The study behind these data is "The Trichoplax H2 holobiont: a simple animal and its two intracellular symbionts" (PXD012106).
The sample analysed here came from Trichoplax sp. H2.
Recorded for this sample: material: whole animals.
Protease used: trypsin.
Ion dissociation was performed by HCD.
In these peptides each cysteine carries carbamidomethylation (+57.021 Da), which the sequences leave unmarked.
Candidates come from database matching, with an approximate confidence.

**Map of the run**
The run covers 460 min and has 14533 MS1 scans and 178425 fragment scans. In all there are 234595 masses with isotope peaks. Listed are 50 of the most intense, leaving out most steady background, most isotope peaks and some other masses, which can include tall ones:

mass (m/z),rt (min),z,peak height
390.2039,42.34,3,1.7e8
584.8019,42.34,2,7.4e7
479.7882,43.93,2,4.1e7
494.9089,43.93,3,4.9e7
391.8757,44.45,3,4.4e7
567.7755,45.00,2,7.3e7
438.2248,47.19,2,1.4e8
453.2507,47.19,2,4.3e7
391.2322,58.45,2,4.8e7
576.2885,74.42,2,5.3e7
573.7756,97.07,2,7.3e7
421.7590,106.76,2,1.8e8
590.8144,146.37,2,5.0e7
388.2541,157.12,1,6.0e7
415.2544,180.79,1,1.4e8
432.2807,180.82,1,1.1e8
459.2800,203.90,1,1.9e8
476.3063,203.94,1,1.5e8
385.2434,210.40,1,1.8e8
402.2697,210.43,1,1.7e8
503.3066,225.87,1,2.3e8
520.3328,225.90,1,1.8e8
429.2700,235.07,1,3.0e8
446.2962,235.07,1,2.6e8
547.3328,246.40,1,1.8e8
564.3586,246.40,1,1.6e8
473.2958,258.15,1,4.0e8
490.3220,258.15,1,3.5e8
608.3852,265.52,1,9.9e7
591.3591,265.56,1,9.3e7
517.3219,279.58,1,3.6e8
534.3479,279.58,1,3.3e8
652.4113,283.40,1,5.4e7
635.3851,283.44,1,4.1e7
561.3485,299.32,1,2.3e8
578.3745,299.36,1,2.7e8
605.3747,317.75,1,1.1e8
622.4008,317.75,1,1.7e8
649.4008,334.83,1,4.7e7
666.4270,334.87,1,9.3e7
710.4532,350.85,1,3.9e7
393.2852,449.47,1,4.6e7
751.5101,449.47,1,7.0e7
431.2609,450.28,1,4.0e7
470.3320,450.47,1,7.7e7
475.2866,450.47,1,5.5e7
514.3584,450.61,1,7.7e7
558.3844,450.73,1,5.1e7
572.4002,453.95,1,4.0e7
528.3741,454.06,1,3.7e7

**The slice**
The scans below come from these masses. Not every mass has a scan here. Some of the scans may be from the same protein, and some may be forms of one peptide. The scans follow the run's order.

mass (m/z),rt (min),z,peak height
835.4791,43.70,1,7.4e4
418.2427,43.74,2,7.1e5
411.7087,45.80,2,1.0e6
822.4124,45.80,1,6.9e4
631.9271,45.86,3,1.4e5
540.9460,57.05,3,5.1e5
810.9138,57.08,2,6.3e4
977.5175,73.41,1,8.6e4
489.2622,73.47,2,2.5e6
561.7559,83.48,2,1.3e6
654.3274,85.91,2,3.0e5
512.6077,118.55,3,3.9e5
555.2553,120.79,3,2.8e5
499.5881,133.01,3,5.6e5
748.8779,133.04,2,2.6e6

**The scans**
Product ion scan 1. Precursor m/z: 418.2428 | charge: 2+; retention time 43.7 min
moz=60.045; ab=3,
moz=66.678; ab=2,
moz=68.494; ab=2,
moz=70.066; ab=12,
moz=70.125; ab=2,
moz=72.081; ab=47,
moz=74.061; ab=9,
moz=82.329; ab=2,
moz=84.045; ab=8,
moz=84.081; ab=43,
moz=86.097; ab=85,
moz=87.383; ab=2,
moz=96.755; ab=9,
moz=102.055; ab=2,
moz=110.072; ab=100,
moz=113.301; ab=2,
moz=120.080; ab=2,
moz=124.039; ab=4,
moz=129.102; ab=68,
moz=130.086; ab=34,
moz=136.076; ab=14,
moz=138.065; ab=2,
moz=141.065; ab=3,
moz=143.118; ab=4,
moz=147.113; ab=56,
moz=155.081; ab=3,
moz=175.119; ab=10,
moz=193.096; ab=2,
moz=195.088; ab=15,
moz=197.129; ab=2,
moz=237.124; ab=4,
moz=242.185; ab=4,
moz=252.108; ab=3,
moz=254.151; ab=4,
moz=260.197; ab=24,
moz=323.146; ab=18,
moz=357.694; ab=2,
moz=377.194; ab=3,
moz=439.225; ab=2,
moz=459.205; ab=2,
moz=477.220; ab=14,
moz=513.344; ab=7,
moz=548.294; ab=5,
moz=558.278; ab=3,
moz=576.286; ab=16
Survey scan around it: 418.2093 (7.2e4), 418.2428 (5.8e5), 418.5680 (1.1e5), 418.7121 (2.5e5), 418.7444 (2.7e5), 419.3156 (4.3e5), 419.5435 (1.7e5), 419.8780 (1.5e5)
Possible identities:
1) HGGAPGVLK, 99%
Assigned peaks:
  147.113 y1
  260.197 y2
  513.344 y5
  195.088 b2
  252.108 b3
  323.146 b4
  477.220 b6
  576.286 b7
  129.102 y1-H2O
  130.086 y1-NH3
  242.185 y2-H2O
  459.205 b6-H2O
  558.278 b7-H2O
  548.294 a7
  155.081 int. PG
  254.151 int. PGV
  70.066 Imm-P
  72.081 Imm-V
  84.081 Imm-K-NH3
  86.097 Imm-L/I
  110.072 Imm-H

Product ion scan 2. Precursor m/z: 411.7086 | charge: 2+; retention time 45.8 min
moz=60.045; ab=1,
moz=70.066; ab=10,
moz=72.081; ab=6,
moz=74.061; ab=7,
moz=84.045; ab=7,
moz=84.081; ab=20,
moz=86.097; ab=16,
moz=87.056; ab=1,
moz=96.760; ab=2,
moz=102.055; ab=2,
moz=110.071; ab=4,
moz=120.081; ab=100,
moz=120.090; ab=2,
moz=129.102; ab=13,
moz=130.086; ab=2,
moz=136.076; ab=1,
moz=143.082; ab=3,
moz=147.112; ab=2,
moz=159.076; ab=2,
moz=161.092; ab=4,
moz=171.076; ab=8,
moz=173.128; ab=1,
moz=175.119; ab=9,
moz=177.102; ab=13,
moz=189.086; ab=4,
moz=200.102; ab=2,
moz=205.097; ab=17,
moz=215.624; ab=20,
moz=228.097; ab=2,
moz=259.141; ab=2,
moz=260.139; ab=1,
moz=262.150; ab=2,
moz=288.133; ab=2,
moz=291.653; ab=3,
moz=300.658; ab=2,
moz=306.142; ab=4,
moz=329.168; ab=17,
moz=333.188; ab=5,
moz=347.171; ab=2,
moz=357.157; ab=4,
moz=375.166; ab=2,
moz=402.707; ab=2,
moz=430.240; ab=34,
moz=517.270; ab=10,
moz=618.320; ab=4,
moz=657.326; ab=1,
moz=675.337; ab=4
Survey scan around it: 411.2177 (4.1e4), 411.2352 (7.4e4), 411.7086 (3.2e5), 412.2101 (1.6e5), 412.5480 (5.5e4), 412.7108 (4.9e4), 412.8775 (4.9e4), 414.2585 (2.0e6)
Possible identities:
1) FGTVENR, 90%
Assigned peaks:
  175.119 y1
  517.270 y4
  259.141 y4++
  618.320 y5
  675.337 y6
  205.097 b2
  306.142 b3
  300.658 y5-H2O++
  657.326 y6-H2O
  329.168 y6-H2O++
  288.133 b3-H2O
  177.102 a2
  402.707 parent-H2O++
  159.076 int. GT
  72.081 Imm-V
  74.061 Imm-T
  84.045 Imm-E-H2O
  87.056 Imm-N
  102.055 Imm-E
  120.081 Imm-F

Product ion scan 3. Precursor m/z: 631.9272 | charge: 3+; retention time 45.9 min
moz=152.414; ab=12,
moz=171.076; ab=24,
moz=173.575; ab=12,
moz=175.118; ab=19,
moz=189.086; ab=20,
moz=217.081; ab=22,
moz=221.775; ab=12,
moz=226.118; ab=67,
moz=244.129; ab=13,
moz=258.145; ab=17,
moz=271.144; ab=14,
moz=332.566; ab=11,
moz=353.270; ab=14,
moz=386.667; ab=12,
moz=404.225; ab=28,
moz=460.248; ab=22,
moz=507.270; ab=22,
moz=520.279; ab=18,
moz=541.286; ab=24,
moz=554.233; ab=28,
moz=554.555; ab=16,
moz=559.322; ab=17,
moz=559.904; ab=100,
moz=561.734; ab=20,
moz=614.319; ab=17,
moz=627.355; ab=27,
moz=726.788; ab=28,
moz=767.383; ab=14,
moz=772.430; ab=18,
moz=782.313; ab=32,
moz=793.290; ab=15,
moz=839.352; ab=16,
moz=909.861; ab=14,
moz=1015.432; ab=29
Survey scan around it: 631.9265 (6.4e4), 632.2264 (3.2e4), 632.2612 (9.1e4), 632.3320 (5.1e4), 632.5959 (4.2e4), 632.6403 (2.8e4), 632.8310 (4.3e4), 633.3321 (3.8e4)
Possible identities:
1) TDPQNTDYECEHGATR, 90%
Assigned peaks:
  175.118 y1
  404.225 y4
  541.286 y5
  271.144 y5++
  561.734 y9++
  726.788 y12++
  839.352 y14++
  559.904 y14+++
  217.081 b2
  782.313 y13-NH3++
  189.086 a2

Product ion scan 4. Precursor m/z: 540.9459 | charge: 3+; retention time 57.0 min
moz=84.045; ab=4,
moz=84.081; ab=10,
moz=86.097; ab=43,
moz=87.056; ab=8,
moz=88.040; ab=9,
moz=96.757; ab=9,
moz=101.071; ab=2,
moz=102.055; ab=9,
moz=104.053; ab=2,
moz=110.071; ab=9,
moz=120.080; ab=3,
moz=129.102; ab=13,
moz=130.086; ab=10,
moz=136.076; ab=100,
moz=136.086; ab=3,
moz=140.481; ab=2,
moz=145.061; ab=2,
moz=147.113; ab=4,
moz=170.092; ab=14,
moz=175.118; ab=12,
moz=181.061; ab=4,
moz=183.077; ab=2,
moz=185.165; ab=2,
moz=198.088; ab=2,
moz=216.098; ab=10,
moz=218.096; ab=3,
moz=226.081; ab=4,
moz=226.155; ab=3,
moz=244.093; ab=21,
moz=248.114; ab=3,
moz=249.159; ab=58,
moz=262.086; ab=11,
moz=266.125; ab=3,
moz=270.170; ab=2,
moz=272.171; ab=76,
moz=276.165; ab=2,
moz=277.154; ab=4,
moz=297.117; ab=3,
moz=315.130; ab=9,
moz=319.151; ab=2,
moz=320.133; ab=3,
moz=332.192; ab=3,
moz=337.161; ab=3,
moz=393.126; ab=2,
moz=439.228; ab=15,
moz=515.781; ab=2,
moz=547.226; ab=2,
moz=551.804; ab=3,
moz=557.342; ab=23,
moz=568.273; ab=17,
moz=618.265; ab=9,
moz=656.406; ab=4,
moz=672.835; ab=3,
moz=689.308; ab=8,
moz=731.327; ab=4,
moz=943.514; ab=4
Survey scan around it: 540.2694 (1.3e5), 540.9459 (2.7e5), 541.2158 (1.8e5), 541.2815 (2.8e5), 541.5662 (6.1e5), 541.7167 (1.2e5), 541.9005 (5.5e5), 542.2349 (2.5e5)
Possible identities:
1) YINEASGTEVPKGQK, 99%
Assigned peaks:
  147.113 y1
  332.192 y3
  557.342 y5
  656.406 y6
  943.514 y9
  515.781 y10++
  672.835 y13++
  277.154 b2
  129.102 y1-H2O
  130.086 y1-NH3
  249.159 a2
  145.061 int. SG
  198.088 int. ASG-H2O
  216.098 int. ASG
  226.081 int. NE-H2O
  226.155 int. PK
  244.093 int. NE
  297.117 int. NEA-H2O
  315.130 int. NEA
  84.045 Imm-E-H2O
  84.081 Imm-K-NH3
  86.097 Imm-L/I
  87.056 Imm-N
  101.071 Imm-Q
  102.055 Imm-E
  136.076 Imm-Y

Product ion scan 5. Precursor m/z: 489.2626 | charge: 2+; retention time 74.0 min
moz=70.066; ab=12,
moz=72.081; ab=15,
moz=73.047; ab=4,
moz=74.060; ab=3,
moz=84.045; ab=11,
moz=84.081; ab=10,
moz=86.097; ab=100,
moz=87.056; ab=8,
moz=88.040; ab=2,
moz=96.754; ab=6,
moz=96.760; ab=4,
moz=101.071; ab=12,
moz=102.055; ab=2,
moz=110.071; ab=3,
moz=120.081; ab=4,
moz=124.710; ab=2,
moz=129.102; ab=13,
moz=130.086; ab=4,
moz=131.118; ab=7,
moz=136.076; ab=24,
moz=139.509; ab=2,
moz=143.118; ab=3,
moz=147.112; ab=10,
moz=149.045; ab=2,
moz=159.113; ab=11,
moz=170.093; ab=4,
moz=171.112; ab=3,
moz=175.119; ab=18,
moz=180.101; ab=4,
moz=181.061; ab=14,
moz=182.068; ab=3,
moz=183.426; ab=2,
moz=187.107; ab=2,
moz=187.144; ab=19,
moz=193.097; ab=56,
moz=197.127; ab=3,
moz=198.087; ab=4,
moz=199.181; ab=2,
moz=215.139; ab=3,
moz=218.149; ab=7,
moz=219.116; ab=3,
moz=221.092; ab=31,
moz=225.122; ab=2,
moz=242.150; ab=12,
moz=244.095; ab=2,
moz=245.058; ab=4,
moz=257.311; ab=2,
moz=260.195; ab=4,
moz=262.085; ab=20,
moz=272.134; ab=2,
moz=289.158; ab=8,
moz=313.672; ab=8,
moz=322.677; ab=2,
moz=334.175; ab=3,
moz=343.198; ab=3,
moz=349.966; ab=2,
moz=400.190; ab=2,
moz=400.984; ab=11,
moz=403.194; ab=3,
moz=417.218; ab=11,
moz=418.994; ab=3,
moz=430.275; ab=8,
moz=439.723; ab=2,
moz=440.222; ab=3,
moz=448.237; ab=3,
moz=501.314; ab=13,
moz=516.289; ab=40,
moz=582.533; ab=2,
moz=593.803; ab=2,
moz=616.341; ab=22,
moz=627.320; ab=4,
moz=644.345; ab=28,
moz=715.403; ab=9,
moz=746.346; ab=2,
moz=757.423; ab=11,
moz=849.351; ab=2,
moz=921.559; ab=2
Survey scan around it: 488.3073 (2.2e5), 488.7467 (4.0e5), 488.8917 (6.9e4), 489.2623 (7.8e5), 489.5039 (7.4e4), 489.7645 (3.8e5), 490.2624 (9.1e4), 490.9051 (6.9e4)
Possible identities:
1) GYLQVQNR, 99%
Assigned peaks:
  175.119 y1
  289.158 y2
  417.218 y3
  516.289 y4
  644.345 y5
  322.677 y5++
  757.423 y6
  221.092 b2
  334.175 b3
  272.134 y2-NH3
  400.190 y3-NH3
  627.320 y5-NH3
  193.097 a2
  242.150 int. LQ
  72.081 Imm-V
  84.045 Imm-Q-NH3
  86.097 Imm-L/I
  87.056 Imm-N
  101.071 Imm-Q
  136.076 Imm-Y
Probable second peptide in the scan: NM(ox)VDAAAIR (2+, m/z 488.75): b2 262.085, y4 430.275, y5 501.314, y6 616.341, y7 715.403

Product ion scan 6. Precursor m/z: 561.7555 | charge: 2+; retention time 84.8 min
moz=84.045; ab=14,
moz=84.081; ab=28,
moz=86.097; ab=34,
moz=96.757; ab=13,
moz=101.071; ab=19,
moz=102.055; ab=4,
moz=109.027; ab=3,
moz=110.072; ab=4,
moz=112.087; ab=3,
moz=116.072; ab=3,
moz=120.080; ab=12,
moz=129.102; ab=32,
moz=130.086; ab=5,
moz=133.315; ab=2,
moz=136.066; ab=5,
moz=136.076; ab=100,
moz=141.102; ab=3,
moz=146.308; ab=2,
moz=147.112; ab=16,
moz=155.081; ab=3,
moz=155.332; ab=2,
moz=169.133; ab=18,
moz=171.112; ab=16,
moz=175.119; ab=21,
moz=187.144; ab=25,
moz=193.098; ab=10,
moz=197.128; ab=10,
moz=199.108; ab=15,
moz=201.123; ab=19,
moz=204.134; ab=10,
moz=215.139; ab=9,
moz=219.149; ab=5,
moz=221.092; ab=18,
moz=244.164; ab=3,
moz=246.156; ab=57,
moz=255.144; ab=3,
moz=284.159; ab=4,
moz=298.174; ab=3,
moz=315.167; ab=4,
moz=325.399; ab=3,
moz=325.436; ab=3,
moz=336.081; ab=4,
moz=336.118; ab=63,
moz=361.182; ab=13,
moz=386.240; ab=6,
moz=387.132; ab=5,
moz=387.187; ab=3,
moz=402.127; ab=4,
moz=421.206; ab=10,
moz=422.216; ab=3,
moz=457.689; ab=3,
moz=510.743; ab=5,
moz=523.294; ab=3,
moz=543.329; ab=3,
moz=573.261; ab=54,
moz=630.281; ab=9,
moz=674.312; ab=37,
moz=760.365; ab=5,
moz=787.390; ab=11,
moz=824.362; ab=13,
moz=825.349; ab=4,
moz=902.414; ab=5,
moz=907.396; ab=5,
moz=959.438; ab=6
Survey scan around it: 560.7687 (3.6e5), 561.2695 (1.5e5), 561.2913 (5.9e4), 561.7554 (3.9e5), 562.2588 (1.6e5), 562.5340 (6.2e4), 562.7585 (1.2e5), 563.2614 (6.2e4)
Possible identities:
1) YGDITPDDAR, 99%
Assigned peaks:
  175.119 y1
  246.156 y2
  361.182 y3
  573.261 y5
  674.312 y6
  787.390 y7
  902.414 y8
  959.438 y9
  221.092 b2
  336.118 b3
  193.098 a2
  171.112 int. TP-CO
  187.144 int. IT-CO
  197.128 int. IT-H2O
  199.108 int. TP
  215.139 int. IT
  387.187 int. GDIT
  86.097 Imm-L/I
  112.087 Imm-R-NH3
  136.076 Imm-Y

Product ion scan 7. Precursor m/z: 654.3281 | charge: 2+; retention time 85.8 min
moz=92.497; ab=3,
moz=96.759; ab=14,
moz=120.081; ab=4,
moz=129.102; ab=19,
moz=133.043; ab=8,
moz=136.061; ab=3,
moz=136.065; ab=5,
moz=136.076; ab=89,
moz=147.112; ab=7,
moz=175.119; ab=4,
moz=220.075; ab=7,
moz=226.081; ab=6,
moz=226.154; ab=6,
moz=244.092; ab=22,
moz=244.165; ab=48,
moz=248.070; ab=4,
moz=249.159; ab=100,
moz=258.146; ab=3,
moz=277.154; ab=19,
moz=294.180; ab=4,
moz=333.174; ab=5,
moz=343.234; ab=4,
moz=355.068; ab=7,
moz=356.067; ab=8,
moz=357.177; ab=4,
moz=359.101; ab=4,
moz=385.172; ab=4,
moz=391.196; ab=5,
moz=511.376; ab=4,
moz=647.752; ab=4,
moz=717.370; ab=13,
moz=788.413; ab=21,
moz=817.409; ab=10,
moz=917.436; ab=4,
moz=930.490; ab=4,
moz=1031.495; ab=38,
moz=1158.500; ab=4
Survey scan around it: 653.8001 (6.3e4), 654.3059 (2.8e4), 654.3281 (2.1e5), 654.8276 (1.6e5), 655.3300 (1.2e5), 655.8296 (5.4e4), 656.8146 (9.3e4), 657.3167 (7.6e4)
Against scan 4, the neutral mass is about 313.17 Da lighter. Recurring here: that scan's b2 and y1. Shifted by that mass: scan 4's y5 to 244.165 (y2 here), y6 to 343.234 (y3 here).
Possible identities:
1) YINEASGTEVPK, 99%
Assigned peaks:
  147.112 y1
  244.165 y2
  343.234 y3
  717.370 y7
  788.413 y8
  1031.495 y10
  277.154 b2
  391.196 b3
  129.102 y1-H2O
  226.154 y2-H2O
  249.159 a2
  226.081 int. NE-H2O
  244.092 int. NE
  357.177 int. INE
  136.076 Imm-Y

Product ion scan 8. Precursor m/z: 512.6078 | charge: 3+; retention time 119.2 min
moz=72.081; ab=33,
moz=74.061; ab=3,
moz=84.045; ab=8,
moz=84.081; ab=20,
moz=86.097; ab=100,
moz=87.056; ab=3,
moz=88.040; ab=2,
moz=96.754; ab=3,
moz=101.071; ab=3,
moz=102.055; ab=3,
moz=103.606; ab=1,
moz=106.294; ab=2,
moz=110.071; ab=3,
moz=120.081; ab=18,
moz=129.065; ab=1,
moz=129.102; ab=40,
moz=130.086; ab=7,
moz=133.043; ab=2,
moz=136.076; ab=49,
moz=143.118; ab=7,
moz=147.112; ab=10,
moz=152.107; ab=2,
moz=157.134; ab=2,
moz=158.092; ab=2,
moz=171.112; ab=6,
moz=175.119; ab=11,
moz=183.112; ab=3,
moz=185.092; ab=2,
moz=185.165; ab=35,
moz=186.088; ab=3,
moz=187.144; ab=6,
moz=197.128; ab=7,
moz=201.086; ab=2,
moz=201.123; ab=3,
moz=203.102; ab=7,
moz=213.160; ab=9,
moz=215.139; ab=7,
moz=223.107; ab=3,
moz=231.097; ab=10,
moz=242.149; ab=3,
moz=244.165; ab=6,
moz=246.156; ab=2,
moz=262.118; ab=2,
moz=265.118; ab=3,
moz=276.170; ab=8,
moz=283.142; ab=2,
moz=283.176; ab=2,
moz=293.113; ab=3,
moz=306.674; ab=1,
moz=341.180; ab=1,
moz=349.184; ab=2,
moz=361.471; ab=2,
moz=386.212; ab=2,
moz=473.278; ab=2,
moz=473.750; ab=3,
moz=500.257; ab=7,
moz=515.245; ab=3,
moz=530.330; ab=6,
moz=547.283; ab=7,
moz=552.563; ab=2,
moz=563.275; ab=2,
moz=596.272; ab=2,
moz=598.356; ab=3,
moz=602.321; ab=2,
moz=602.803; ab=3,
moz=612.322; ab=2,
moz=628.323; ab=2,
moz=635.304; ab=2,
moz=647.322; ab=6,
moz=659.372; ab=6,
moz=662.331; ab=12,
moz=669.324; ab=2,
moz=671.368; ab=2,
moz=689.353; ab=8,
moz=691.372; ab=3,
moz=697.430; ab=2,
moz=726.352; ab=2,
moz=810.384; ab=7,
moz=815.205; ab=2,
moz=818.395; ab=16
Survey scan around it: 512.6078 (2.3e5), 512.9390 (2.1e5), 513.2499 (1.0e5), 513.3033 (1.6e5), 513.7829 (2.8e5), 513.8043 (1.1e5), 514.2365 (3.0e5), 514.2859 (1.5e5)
Possible identities:
1) LVTEFKESENIAR, 99%
Assigned peaks:
  175.119 y1
  246.156 y2
  473.278 y4
  602.321 y5
  689.353 y6
  818.395 y7
  473.750 y8++
  547.283 y9++
  662.331 y11++
  213.160 b2
  158.092 y1-NH3
  602.803 y10-H2O++
  185.165 a2
  183.112 int. VT-H2O
  201.123 int. VT
  203.102 int. TE-CO
  231.097 int. TE
  276.170 int. FK
  72.081 Imm-V
  74.061 Imm-T
  84.045 Imm-E-H2O
  84.081 Imm-K-NH3
  86.097 Imm-L/I
  87.056 Imm-N
  102.055 Imm-E
  120.081 Imm-F

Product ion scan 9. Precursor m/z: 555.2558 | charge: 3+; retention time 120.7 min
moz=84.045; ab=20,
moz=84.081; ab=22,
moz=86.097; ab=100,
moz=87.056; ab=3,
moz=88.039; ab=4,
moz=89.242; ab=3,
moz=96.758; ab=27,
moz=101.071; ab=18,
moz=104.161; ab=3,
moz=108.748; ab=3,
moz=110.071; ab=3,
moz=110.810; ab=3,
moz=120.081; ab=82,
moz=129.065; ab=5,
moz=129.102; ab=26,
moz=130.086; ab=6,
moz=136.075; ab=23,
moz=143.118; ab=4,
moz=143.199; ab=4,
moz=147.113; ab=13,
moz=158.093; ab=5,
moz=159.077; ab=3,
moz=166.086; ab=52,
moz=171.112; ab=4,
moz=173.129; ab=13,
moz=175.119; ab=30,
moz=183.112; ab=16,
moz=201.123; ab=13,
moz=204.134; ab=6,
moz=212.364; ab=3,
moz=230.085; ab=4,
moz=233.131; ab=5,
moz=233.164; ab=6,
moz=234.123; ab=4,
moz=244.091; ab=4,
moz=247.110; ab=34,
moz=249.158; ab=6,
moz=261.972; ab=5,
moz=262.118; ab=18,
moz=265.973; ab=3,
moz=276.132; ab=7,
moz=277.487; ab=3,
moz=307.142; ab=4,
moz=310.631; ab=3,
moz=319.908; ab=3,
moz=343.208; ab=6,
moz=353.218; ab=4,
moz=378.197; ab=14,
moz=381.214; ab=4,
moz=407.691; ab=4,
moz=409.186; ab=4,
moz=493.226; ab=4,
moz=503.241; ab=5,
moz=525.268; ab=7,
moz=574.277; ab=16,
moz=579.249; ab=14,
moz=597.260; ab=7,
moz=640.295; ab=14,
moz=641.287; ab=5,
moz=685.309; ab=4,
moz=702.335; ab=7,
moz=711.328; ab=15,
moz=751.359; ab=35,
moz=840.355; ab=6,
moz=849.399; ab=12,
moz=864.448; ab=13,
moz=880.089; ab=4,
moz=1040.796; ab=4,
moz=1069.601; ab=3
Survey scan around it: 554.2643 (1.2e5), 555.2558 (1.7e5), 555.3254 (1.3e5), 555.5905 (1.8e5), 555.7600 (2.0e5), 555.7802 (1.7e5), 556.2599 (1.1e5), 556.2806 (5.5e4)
Possible identities:
1) GHTDSVQDLAFDSSGK, 99%
Assigned peaks:
  147.113 y1
  204.134 y2
  378.197 y4
  493.226 y5
  640.295 y6
  711.328 y7
  597.260 b6
  840.355 b8
  129.102 y1-H2O
  130.086 y1-NH3
  579.249 b6-H2O
  84.045 Imm-Q-NH3
  84.081 Imm-K-NH3
  86.097 Imm-L/I
  88.039 Imm-D
  101.071 Imm-Q
  110.071 Imm-H
  120.081 Imm-F
Probable second peptide in the scan: FNFQACPAR (2+, m/z 555.76): y1 175.119, b2 262.118, y3 343.208, b3 409.186, y4 503.241, y5 574.277, y6 702.335, y7 849.399

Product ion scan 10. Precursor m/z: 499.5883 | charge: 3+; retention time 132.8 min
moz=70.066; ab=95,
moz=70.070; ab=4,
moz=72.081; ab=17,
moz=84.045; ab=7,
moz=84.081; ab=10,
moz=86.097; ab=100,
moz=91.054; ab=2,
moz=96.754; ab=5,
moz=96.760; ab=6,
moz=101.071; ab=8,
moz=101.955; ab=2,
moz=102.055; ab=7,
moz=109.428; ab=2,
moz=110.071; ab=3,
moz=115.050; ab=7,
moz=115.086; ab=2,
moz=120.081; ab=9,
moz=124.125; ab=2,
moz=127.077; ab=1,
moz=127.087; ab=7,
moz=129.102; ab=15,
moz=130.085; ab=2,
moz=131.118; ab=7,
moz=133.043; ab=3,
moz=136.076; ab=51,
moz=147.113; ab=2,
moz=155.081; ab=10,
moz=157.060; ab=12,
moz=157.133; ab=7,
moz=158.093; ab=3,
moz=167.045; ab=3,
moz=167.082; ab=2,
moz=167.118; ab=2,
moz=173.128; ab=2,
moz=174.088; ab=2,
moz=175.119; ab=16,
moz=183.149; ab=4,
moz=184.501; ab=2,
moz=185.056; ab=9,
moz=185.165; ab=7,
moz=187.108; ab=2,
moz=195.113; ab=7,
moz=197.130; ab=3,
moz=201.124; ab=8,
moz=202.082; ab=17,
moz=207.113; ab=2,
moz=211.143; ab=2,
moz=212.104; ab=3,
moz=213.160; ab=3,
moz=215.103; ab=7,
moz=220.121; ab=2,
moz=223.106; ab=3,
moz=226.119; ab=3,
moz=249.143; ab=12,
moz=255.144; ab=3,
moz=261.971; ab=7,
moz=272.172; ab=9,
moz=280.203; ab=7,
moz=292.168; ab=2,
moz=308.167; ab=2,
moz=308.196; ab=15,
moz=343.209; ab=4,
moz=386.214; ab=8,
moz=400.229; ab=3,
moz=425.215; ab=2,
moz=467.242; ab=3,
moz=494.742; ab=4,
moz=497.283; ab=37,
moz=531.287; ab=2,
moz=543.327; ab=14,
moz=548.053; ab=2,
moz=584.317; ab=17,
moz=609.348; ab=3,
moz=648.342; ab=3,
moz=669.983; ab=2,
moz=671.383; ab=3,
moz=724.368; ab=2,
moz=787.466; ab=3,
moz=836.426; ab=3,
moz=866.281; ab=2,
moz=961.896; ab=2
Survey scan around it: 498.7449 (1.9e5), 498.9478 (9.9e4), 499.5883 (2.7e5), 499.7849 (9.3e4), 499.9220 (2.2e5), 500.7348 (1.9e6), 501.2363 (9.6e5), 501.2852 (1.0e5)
Possible identities:
1) SNPPIPGSYSPQPR, 99%
Assigned peaks:
  175.119 y1
  272.172 y2
  400.229 y3
  497.283 y4
  249.143 y4++
  584.317 y5
  494.742 y9++
  648.342 y12++
  202.082 b2
  158.093 y1-NH3
  255.144 y2-NH3
  185.056 b2-NH3
  174.088 a2
  127.087 int. PG-CO
  155.081 int. PG
  167.118 int. PP-CO
  183.149 int. PI-CO
  195.113 int. PP
  211.143 int. PI
  212.104 int. NP
  226.119 int. PQ
  308.196 int. PPI
  70.066 Imm-P
  84.045 Imm-Q-NH3
  86.097 Imm-L/I
  101.071 Imm-Q
  136.076 Imm-Y

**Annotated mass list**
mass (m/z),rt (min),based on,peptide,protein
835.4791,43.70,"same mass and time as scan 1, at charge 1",HGGAPGVLK,Uncharacterized protein (B3RU74)
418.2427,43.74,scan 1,HGGAPGVLK,Uncharacterized protein (B3RU74)
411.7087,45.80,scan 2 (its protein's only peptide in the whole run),FGTVENR,Uncharacterized protein (B3RXJ6) (rests on one peptide)
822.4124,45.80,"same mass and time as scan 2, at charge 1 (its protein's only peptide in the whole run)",FGTVENR,Uncharacterized protein (B3RXJ6) (rests on one peptide)
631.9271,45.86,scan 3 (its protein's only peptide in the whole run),TDPQNTDYECEHGATR,Splicing factor YJU2 (B3RSZ7) (rests on one peptide)
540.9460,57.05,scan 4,YINEASGTEVPKGQK,TRIADDRAFT_50647
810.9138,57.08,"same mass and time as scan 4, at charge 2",YINEASGTEVPKGQK,TRIADDRAFT_50647
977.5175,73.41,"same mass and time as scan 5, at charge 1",GYLQVQNR,Staphylococcal nuclease domain-containing protein 1 (B3RRQ5)
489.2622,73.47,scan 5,GYLQVQNR,Staphylococcal nuclease domain-containing protein 1 (B3RRQ5)
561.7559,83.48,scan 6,YGDITPDDAR,Staphylococcal nuclease domain-containing protein 1 (B3RRQ5)
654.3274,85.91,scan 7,YINEASGTEVPK,TRIADDRAFT_50647
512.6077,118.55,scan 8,LVTEFKESENIAR,Staphylococcal nuclease domain-containing protein 1 (B3RRQ5)
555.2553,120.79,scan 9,GHTDSVQDLAFDSSGK,TRIADDRAFT_50647
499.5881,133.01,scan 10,SNPPIPGSYSPQPR,Staphylococcal nuclease domain-containing protein 1 (B3RRQ5)
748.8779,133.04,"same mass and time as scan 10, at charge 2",SNPPIPGSYSPQPR,Staphylococcal nuclease domain-containing protein 1 (B3RRQ5)

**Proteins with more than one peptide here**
- Scans 4, 7 and 9: 3 peptides of Lissencephaly-1 homolog (TRIADDRAFT_50647, B3S4I5, Trichoplax adhaerens). These scans cover residues 147-162 and 291-305 of its 409 residues.
- Scans 5, 6, 8 and 10: 4 peptides of Staphylococcal nuclease domain-containing protein 1 (TRIADDRAFT_49990, B3RRQ5, Trichoplax adhaerens). These scans cover residues 610-623, 742-749, 757-769 and 778-787 of its 793 residues.